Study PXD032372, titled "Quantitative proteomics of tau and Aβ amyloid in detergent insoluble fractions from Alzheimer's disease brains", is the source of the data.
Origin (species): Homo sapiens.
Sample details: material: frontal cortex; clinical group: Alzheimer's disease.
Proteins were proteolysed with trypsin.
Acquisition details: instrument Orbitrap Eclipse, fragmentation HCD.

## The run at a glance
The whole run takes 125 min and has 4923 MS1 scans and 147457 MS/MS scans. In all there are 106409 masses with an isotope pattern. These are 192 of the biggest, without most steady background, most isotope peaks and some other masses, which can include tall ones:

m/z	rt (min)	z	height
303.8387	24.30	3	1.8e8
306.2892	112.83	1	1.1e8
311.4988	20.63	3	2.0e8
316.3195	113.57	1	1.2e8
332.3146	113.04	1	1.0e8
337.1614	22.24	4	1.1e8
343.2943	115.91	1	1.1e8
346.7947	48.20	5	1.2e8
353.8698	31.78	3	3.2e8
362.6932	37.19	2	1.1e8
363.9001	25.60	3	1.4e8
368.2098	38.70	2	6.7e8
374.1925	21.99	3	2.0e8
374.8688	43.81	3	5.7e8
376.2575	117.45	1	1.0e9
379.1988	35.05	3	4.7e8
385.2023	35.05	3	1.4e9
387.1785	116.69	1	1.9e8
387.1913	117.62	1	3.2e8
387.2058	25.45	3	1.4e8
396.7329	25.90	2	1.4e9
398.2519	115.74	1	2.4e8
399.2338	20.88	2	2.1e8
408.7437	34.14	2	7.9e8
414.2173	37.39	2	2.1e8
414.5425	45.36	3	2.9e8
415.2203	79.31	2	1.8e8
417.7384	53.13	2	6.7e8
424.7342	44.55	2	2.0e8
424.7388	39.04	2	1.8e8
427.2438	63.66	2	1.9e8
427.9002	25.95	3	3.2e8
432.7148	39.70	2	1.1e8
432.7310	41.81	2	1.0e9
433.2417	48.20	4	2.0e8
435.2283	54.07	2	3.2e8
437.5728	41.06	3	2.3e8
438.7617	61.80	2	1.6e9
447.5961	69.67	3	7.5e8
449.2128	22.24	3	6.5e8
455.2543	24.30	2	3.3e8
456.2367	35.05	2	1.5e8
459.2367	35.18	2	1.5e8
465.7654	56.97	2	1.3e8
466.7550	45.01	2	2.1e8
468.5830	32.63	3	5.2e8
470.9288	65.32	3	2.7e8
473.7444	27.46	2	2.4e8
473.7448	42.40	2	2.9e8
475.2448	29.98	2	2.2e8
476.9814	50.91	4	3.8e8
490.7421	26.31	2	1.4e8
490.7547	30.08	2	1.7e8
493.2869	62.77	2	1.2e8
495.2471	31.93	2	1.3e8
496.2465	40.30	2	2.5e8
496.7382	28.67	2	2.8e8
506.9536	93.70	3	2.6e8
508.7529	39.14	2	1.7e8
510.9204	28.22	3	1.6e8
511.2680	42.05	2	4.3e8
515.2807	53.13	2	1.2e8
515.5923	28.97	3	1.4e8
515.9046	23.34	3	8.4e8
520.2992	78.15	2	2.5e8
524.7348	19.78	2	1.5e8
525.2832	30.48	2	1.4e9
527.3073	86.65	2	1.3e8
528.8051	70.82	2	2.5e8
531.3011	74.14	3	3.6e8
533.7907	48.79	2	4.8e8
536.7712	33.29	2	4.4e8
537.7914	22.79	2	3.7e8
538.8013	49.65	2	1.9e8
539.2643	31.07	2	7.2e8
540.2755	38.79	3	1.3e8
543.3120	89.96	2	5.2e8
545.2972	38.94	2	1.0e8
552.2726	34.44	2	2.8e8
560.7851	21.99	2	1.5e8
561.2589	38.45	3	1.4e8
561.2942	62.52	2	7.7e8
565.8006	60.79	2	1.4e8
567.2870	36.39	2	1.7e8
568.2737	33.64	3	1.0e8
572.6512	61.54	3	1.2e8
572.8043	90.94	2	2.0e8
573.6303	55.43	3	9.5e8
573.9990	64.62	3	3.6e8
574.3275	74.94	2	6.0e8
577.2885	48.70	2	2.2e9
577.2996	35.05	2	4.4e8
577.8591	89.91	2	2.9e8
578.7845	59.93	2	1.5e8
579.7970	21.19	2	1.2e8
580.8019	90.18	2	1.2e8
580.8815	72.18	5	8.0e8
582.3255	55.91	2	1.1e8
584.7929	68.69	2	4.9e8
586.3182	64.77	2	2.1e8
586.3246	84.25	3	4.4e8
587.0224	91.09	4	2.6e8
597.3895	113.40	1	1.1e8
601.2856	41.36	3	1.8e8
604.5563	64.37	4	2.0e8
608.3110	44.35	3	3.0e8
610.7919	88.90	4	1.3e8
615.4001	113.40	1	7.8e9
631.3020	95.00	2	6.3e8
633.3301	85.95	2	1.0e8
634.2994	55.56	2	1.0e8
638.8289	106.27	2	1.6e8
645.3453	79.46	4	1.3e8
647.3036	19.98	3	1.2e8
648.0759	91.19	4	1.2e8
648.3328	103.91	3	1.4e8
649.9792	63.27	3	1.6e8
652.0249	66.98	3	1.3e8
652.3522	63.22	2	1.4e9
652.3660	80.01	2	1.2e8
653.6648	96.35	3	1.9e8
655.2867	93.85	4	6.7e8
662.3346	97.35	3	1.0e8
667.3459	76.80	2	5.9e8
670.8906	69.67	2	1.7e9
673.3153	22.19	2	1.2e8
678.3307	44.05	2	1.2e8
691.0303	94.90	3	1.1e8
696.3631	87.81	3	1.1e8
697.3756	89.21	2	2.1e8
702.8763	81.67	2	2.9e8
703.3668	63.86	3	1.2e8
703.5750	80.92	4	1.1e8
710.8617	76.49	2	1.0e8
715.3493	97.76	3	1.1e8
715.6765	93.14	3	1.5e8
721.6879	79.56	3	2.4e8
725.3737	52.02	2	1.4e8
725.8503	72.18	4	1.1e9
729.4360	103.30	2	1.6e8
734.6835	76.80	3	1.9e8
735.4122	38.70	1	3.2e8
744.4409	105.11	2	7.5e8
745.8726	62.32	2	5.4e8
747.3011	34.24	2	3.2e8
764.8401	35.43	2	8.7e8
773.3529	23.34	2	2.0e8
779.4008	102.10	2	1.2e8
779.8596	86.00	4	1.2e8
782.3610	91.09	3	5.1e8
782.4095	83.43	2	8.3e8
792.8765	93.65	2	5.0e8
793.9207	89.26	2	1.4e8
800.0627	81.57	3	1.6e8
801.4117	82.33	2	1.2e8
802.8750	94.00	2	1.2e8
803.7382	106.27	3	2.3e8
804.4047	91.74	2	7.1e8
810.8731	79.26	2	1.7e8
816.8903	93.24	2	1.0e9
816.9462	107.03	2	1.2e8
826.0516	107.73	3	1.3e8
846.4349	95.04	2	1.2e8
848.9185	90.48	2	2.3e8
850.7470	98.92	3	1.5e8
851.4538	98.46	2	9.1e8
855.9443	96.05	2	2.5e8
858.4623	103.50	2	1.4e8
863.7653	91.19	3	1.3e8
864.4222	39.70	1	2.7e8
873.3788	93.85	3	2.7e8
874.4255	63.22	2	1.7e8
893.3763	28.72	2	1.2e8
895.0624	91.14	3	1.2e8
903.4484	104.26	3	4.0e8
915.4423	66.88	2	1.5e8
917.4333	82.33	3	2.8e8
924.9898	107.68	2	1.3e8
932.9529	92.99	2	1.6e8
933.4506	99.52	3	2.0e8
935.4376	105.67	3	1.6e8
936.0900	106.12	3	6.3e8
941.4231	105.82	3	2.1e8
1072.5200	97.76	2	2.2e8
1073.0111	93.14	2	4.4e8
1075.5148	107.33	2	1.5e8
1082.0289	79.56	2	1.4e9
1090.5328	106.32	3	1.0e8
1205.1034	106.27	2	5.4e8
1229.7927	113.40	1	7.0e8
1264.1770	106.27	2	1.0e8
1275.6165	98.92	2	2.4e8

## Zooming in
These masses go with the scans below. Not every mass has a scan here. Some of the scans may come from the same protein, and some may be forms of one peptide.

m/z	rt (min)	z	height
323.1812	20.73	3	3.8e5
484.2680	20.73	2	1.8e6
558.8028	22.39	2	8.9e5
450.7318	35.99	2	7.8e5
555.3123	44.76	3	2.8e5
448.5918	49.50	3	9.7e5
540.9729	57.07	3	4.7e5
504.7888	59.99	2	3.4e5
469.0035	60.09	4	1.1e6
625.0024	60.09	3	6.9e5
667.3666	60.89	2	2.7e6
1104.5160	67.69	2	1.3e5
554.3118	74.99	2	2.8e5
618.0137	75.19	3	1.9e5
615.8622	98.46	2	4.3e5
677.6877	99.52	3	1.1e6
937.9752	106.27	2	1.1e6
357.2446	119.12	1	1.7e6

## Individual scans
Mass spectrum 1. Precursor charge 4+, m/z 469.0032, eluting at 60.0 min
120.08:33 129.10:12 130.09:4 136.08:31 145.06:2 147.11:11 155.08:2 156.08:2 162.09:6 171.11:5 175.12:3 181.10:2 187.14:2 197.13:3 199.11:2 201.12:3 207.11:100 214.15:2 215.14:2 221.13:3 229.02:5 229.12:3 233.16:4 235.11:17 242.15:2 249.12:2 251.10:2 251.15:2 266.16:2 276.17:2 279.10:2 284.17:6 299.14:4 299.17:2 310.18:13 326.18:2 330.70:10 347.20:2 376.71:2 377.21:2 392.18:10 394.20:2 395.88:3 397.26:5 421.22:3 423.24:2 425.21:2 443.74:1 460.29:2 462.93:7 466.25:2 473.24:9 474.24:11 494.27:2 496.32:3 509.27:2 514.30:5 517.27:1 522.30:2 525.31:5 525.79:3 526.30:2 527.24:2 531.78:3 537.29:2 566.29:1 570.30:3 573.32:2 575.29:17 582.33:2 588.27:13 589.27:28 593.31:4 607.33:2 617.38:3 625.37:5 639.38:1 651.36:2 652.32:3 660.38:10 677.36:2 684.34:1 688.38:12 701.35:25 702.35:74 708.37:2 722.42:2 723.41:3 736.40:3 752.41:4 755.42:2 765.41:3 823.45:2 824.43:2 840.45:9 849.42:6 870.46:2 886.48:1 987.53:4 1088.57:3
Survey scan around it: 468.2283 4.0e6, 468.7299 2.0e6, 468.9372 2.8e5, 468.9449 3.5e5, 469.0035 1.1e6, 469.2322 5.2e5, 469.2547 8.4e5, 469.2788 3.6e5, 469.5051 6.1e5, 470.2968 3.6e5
Explained peaks: imm(F) (120.08), y1-H2O (129.10), y1-NH3 (130.09), imm(Y) (136.08), y1 (147.11), y2-H2O (266.16), y2 (284.17), y6^2 (377.21), y10^3 (395.88), y3 (397.26), b3 (421.22), b8^2 (443.74), y8^2 (494.27), y4 (496.32), b9^2 (517.27), b5 (575.29), y10^2 (593.31), y5 (625.37), a6 (660.38), b6 (688.38), y6-NH3 (736.40), y7 (840.45), b8 (886.48), y8 (987.53), y9 (1088.57)
Match: YTRPGLPTFSQEVLHK
Match probability: 99%
From: Zinc finger protein 512 (ZNF512, Q96ME7)
Probably mixed in: YYVTIIDAPGHR [z=3] - y1 (175.12), y4 (466.25), y5 (537.29), y6 (652.32), y7 (765.41)

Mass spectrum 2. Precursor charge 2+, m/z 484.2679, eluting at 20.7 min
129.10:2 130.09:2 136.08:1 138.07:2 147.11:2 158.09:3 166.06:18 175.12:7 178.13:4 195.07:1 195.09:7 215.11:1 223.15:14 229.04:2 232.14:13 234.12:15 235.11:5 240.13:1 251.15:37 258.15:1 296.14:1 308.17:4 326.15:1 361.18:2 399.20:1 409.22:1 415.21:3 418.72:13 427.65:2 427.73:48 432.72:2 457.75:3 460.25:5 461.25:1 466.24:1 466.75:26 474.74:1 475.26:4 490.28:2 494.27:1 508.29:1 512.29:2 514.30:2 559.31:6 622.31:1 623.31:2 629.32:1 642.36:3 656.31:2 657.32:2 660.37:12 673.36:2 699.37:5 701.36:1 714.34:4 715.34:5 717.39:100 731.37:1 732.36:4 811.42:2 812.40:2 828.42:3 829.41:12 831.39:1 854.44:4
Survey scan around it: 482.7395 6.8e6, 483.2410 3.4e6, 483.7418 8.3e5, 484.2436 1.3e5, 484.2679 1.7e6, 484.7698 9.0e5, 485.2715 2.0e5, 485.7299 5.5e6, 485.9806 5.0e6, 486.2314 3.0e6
Explained peaks: y1-NH3 (158.09), y1 (175.12), int HG (195.09), y2-NH3 (215.11), a2 (223.15), y2 (232.14), int GTV-H2O (240.13), b2 (251.15), int GTV (258.15), int HGT (296.14), b3 (308.17), y3 (361.18), b4 (409.22), y8-H2O^2 (418.72), y8^2 (427.73), y4 (460.25), precursor-H2O^2 (475.26), b5-H2O (490.28), b5 (508.29), y5 (559.31), y6-H2O (642.36), y6 (660.37), y7-H2O (699.37), y7 (717.39), y8 (854.44)
Match: LHGTVVEGR
Match probability: 99%
From: RNA binding protein fox-1 homolog 1 (RBFOX1, Q9NWB1) (or a close relative)

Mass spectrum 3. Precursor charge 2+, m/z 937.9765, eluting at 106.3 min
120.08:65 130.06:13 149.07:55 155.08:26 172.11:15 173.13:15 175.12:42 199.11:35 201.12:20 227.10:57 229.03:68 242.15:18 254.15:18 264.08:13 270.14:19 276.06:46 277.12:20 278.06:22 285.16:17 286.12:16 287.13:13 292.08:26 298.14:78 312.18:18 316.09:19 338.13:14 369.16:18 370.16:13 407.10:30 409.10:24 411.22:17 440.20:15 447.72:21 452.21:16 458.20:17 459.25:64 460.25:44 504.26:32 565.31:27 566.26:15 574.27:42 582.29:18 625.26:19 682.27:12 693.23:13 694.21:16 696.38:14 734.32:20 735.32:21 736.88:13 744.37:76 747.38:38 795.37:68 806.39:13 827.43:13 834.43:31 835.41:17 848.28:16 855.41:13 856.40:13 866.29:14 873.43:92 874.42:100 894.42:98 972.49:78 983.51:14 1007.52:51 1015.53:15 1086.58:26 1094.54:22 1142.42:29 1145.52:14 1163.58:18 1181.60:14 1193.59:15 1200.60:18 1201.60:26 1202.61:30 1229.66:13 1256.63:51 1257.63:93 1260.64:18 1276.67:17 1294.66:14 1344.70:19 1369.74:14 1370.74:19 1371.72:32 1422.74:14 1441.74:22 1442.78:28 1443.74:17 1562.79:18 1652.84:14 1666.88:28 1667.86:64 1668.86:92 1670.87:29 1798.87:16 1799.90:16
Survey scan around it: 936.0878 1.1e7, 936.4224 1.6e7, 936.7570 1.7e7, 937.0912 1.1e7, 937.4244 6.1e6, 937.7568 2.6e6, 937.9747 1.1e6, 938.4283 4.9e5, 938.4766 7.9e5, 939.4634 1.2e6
Explained peaks: b9^2 (447.72), b10^2 (504.26), b12-H2O^2 (582.29), b6 (625.26), b7 (682.27), b15^2 (747.38), b8 (795.37), b9 (894.42), b10 (1007.52), b11 (1094.54), b12-H2O (1163.58), b12 (1181.60), b13-H2O (1276.67), b13 (1294.66), b14 (1422.74), b16-H2O (1562.79)
Match: SHADDVGLVLSSLQASIY
Match probability: 99%
From: RNA binding protein fox-1 homolog 1 (RBFOX1, Q9NWB1)

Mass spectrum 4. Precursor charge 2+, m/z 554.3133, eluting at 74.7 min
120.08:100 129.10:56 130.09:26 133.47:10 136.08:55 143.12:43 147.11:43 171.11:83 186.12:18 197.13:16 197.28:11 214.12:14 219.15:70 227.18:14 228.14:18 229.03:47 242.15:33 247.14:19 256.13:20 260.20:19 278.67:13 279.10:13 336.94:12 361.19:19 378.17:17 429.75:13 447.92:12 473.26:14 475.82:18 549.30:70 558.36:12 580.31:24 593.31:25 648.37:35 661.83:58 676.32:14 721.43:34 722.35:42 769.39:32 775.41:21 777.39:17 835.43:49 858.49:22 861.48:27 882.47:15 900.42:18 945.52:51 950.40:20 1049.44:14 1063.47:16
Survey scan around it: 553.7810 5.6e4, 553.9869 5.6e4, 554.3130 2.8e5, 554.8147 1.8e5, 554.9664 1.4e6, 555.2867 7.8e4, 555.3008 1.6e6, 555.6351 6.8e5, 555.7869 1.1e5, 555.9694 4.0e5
Explained peaks: imm(F) (120.08), y1-H2O (129.10), y1-NH3 (130.09), y1 (147.11), y2-H2O (186.12), a2 (219.15), b2 (247.14), b3 (361.19), y5 (549.30), y6 (648.37), y8 (861.48)
Match: FVNVVPTFGK
Match probability: 85%
From: Ubiquitin-like FUBI-ribosomal protein eS30 fusion protein (FAU, P62861)

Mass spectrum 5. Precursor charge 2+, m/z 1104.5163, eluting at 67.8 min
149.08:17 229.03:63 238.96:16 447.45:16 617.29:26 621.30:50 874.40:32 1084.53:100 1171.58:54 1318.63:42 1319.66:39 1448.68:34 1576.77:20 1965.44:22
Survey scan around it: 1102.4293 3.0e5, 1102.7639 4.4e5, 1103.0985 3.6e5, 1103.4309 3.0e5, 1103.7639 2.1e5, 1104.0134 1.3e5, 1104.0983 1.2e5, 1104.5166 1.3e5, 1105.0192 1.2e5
Explained peaks: y5 (617.29), y7 (874.40), y9 (1084.53), y10 (1171.58), y11 (1318.63)
Match: VSVGDSSQEFSPIQEAQQDR isolated at M+1
Match probability: 90%
From: AP-4 complex accessory subunit RUSC2 (RUSC2, Q8N2Y8)

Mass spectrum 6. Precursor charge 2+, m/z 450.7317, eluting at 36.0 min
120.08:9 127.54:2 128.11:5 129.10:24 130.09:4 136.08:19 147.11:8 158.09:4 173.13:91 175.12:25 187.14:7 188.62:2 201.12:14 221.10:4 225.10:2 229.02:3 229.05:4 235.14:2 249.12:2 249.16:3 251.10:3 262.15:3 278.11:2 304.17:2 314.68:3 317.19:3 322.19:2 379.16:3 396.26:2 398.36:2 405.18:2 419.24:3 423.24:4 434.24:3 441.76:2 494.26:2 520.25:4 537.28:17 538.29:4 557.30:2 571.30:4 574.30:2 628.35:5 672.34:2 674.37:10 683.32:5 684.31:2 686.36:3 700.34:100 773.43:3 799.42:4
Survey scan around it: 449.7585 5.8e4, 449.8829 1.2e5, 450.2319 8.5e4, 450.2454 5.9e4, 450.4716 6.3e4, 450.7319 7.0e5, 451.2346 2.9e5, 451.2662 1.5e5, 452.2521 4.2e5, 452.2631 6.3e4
Explained peaks: imm(F) (120.08), imm(Y) (136.08), y1-NH3 (158.09), a2 (173.13), y1 (175.12), b2 (201.12), int TF (249.12), int YN (278.11), y2 (322.19), int YNT (379.16), y3 (423.24), y4-NH3 (520.25), y4 (537.28), y5-NH3 (683.32), y5 (700.34), y6 (799.42)
Match: TVYNTFR
Match probability: 99%
From: RNA binding protein fox-1 homolog 1 (RBFOX1, Q9NWB1)

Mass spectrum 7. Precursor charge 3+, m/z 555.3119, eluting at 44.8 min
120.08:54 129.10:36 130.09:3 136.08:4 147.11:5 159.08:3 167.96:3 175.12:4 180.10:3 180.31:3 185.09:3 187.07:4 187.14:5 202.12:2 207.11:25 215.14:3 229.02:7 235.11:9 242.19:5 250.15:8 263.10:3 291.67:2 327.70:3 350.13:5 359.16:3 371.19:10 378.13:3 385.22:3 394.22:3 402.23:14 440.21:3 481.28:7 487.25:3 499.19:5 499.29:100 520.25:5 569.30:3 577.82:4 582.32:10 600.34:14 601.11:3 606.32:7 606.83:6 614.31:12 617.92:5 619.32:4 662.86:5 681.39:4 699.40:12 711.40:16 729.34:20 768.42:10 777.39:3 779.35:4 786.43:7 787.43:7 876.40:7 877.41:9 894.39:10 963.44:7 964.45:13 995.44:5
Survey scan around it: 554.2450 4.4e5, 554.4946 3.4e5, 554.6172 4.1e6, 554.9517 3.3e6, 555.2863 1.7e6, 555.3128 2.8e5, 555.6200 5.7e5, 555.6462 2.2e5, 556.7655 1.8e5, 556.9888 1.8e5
Explained peaks: y1 (175.12), b10^2 (481.28), y11-NH3^2 (569.30), y11^2 (577.82), y12^2 (606.32), y13^2 (662.86), y14^2 (711.40), y15^2 (768.42)
Match: KNPLGPPGLSGSLDRR
Match probability: 90%
From: AP-4 complex accessory subunit RUSC2 (RUSC2, Q8N2Y8)
Probably mixed in: LKGEATVSFDDPPSAK [z=3] - y1 (147.11), b2 (242.19), y4 (402.23), b5 (499.29), b6 (600.34), b7 (699.40), b8 (786.43), y9 (963.44)

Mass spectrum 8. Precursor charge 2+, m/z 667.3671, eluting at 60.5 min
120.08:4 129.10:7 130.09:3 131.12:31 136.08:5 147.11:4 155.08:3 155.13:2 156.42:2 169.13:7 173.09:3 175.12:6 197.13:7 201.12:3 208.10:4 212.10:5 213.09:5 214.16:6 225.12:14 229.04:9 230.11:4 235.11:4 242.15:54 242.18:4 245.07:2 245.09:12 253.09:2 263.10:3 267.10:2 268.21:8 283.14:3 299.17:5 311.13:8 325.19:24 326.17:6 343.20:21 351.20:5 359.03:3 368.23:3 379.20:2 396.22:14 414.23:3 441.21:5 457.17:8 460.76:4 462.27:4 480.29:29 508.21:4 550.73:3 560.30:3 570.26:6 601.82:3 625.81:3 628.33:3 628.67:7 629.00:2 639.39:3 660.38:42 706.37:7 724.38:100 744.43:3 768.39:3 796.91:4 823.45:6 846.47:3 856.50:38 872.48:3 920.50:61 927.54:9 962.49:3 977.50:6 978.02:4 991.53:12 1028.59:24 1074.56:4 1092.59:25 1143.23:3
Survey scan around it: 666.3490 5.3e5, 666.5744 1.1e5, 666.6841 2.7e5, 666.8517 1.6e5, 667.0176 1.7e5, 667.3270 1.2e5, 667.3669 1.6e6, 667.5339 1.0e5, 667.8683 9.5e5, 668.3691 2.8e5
Explained peaks: none
Match: no confident match

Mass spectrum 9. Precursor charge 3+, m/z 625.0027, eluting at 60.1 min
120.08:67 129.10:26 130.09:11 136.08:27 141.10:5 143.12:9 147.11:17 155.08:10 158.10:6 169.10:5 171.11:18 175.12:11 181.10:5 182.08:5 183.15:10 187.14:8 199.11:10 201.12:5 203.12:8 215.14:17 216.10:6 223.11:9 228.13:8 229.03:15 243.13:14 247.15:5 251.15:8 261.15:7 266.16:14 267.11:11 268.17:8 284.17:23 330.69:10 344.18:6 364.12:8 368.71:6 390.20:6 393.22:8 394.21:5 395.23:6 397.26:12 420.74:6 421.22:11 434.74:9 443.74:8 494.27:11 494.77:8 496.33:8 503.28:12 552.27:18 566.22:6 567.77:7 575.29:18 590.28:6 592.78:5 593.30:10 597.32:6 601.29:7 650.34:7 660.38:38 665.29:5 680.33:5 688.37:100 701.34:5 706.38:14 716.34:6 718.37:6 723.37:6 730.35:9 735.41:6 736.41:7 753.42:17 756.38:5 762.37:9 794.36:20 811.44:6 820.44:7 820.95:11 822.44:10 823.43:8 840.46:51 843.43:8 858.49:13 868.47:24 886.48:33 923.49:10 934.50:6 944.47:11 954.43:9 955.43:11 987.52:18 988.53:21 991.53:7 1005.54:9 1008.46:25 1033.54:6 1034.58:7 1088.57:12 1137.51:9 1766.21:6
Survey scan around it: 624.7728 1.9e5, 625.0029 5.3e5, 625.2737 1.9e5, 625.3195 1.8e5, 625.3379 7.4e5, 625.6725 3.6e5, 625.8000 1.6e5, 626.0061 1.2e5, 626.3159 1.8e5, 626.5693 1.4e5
The same neutral mass as scan 1, in a different charge state and at about the same time. Shared peaks include that scan's y1, y2, y3, y4, y7, y8, y8^2 and y9.
Explained peaks: imm(F) (120.08), y1-H2O (129.10), y1-NH3 (130.09), imm(Y) (136.08), int GL-CO (143.12), y1 (147.11), int PG (155.08), int GL (171.11), int PT-H2O (181.10), int PT (199.11), int SQ (216.10), int LH (251.15), y2-H2O (266.16), int PGL (268.17), y2 (284.17), y6-NH3^2 (368.71), b7^2 (393.22), y3 (397.26), y7^2 (420.74), b3 (421.22), b8-H2O^2 (434.74), b8^2 (443.74), y8^2 (494.27), y4 (496.33), b5 (575.29), a6 (660.38), b12-H2O^2 (680.33), b6 (688.37), y13-NH3^2 (718.37), b13-NH3^2 (730.35), y6-H2O (735.41), y6-NH3 (736.41), y6 (753.42), y7-H2O (822.44), y7-NH3 (823.43), y7 (840.46), a8 (858.49), b8-H2O (868.47), b8 (886.48), y8 (987.52), y8 13C (988.53), b9 (1033.54), y9 (1088.57)
Match: YTRPGLPTFSQEVLHK
Match probability: 99%
From: Zinc finger protein 512 (ZNF512, Q96ME7)

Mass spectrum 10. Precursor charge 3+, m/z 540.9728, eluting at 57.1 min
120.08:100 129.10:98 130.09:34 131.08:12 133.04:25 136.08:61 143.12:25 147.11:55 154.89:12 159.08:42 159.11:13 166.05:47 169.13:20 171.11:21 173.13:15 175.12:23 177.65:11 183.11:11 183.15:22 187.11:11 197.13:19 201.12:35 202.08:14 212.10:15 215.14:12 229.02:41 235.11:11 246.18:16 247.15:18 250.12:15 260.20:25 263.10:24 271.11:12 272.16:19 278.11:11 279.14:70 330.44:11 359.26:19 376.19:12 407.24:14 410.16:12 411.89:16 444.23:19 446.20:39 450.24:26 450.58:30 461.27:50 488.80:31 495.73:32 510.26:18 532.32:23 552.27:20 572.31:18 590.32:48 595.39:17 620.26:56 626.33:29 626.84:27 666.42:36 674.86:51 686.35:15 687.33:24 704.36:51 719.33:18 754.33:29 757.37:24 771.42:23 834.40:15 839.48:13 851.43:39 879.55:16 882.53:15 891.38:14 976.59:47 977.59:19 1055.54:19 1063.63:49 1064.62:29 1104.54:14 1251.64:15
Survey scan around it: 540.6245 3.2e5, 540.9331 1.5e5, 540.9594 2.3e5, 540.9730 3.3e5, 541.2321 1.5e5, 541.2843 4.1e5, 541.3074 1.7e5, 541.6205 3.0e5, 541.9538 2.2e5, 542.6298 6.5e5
Explained peaks: y1-H2O (129.10), y1-NH3 (130.09), a2 (143.12), y1 (147.11), b2 (171.11), y2 (260.20), y3 (359.26), y9^2 (488.80), y10^2 (532.32), y6 (666.42), y8 (879.55), y9 (976.59), y10 (1063.63)
Match: LGNSSVSPNVGHLVLK
Match probability: 99%
From: AP-4 complex accessory subunit RUSC2 (RUSC2, Q8N2Y8)

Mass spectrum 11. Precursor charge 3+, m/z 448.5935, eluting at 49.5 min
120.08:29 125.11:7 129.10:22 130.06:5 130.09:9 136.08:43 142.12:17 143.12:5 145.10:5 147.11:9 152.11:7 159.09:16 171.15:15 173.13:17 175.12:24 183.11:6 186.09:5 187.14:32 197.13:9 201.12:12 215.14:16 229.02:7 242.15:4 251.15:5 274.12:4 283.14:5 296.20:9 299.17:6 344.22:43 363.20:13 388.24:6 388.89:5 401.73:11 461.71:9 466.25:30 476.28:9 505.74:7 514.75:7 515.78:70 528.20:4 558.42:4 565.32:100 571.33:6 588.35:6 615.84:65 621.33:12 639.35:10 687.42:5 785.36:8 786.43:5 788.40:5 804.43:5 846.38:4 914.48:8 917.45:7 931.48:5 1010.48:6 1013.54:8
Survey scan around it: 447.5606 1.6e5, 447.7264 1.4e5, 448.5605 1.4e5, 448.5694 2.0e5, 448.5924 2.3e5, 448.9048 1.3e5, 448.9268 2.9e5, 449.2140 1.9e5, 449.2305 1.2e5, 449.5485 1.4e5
Explained peaks: int TV-CO (173.13), y1 (175.12), int TV-H2O (183.11), a2 (187.14), b2-H2O (197.13), int TV (201.12), b2 (215.14), b3-H2O (296.20), y6^2 (344.22), y3 (388.24), y7^2 (401.73), y8^2 (466.25), y9^2 (515.78), y10^2 (565.32), y5-NH3 (571.33), y5 (588.35), y11^2 (615.84), y6 (687.42), y8-NH3 (914.48), y8 (931.48)
Match: LTVVEDVTVGRR
Match probability: 99%
From: Zinc finger FYVE domain-containing protein 21 (ZFYVE21, Q9BQ24)

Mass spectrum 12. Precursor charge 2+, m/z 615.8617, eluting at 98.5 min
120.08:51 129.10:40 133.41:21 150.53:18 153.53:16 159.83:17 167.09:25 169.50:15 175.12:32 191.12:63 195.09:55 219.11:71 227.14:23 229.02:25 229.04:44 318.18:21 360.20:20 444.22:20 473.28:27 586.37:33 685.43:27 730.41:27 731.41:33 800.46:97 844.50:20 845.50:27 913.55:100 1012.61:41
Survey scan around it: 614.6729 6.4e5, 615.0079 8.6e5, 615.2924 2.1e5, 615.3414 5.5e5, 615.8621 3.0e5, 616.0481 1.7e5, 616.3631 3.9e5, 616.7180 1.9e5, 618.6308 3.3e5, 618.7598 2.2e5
Explained peaks: imm(F) (120.08), y1 (175.12), a2 (191.12), b2 (219.11), b3 (318.18), y3 (360.20), y4 (473.28), y5 (586.37), y6 (685.43), y7 (800.46), y8 (913.55), y9 (1012.61)
Match: AFVLDVIIGQR
Match probability: 99%
From: AP-4 complex accessory subunit RUSC2 (RUSC2, Q8N2Y8)

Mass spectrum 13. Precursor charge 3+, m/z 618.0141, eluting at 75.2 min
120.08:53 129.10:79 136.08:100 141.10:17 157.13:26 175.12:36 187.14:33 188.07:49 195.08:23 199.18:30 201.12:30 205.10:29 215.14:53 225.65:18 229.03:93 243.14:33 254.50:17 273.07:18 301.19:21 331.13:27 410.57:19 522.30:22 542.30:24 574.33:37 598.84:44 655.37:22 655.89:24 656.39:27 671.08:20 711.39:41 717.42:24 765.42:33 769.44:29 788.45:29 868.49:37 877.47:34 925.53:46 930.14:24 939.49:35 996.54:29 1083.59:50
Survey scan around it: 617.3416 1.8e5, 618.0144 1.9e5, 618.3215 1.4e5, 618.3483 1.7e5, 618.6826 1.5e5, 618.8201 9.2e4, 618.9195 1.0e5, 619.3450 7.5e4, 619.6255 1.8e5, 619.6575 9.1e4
Explained peaks: y1 (175.12), y10^2 (542.30), y11^2 (598.84), b7 (769.44), y7 (788.45), y16-NH3^2 (868.49), y8 (925.53), y9 (996.54), y10 (1083.59)
Match: VSQDLLLSAHSTLQLAR
Match probability: 90%
From: AP-4 complex accessory subunit RUSC2 (RUSC2, Q8N2Y8)

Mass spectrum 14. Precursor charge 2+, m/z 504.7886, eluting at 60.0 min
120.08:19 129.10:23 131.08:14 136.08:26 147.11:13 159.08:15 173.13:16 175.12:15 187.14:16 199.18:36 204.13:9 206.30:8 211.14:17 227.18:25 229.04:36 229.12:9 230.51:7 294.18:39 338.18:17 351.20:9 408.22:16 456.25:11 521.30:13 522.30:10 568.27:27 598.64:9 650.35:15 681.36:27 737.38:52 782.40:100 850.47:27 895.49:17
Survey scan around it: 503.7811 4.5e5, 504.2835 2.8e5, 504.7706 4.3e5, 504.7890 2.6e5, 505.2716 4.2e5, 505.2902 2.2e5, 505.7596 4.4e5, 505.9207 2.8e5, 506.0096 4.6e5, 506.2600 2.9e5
Explained peaks: imm(Y) (136.08), y1 (175.12), a2 (199.18), b2 (227.18), y2 (338.18), y4 (568.27), y5 (681.36), y6 (782.40), y7 (895.49)
Match: ILTLTEYR
Match probability: 99%
From: AP-4 complex accessory subunit RUSC2 (RUSC2, Q8N2Y8)
Probably mixed in: ASLSEIGFGK [z=2] - y1 (147.11), b2 (159.08), y2 (204.13), y4 (408.22), y5 (521.30), y6 (650.35), y7 (737.38), y8 (850.47)

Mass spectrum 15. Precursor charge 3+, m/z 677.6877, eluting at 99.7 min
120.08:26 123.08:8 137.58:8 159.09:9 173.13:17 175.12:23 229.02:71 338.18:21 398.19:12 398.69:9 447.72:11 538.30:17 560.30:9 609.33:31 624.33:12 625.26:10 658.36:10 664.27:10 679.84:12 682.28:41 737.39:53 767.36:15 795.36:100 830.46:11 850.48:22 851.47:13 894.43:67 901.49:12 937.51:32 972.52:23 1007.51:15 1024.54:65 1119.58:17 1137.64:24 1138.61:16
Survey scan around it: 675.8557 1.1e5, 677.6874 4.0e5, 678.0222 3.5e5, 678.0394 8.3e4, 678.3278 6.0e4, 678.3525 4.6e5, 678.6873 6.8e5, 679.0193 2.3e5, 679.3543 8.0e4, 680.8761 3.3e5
Relative to scan 3, the neutral mass is about 156.10 Da heavier. Shared peaks include scan 3's b6, b7, b8, b9, b9^2 and b10.
Explained peaks: y1 (175.12), y2 (338.18), b8^2 (398.19), b9^2 (447.72), y4 (538.30), y5 (609.33), b6 (625.26), b7-H2O (664.27), b7 (682.28), y6 (737.39), b8 (795.36), y7 (850.48), b9 (894.43), y8 (937.51), y18^2 (972.52), b10 (1007.51), y9 (1024.54), y10 (1137.64)
Match: SHADDVGLVLSSLQASIYR
Match probability: 99%
From: RNA binding protein fox-1 homolog 1 (RBFOX1, Q9NWB1)

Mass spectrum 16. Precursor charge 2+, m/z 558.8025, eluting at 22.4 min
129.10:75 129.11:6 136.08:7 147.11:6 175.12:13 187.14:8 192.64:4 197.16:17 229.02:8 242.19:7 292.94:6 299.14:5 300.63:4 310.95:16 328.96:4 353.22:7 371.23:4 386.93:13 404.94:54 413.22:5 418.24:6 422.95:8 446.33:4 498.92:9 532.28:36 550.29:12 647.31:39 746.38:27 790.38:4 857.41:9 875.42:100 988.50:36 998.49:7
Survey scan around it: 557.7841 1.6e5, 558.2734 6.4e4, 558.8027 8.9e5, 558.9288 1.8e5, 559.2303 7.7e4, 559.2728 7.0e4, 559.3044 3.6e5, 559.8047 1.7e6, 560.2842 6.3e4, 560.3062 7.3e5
Explained peaks: imm(R) (129.11), y1 (175.12), b2 (242.19), b3-H2O (353.22), b3 (371.23), y4 (418.24), y5 (532.28), precursor-NH3^2 (550.29), y6 (647.31), y7 (746.38), y8-H2O (857.41), y8 (875.42), y9 (988.50)
Match: KIEVN[+0.9840]NATAR
Match probability: 95%
From: RNA binding protein fox-1 homolog 1 (RBFOX1, Q9NWB1) (or a close relative)

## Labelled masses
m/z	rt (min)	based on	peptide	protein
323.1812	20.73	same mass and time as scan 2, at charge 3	LHGTVVEGR	RBFOX1 (or a close relative)
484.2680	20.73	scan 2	LHGTVVEGR	RBFOX1 (or a close relative)
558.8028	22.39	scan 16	KIEVN[+0.9840]NATAR	RBFOX1 (or a close relative)
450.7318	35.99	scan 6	TVYNTFR	RBFOX1
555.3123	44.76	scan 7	KNPLGPPGLSGSLDRR	RUSC2
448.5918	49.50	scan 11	LTVVEDVTVGRR	ZFYVE21
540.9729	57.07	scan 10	LGNSSVSPNVGHLVLK	RUSC2
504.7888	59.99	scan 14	ILTLTEYR	RUSC2
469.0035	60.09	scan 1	YTRPGLPTFSQEVLHK	ZNF512
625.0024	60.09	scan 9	YTRPGLPTFSQEVLHK	ZNF512
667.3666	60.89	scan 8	no label	-
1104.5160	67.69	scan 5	VSVGDSSQEFSPIQEAQQDR isolated at M+1	RUSC2
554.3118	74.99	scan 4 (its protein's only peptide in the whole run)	FVNVVPTFGK	FAU (rests on one peptide)
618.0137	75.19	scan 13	VSQDLLLSAHSTLQLAR	RUSC2
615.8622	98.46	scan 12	AFVLDVIIGQR	RUSC2
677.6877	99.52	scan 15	SHADDVGLVLSSLQASIYR	RBFOX1
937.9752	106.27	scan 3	SHADDVGLVLSSLQASIY	RBFOX1
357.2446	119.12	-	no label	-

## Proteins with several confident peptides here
- Scans 2, 3, 6, 15 and 16: 5 peptides of RNA binding protein fox-1 homolog 1 (RBFOX1, Q9NWB1). These scans cover residues 176-194, 278-284 and 370-388 of its 397 residues. 2 of the peptides could also come from a close relative.
- Scans 5, 7, 10, 12, 13 and 14: 6 peptides of AP-4 complex accessory subunit RUSC2 (RUSC2, Q8N2Y8). These scans cover residues 564-583, 840-847, 902-917, 1023-1038, 1054-1064 and 1194-1210 of its 1516 residues.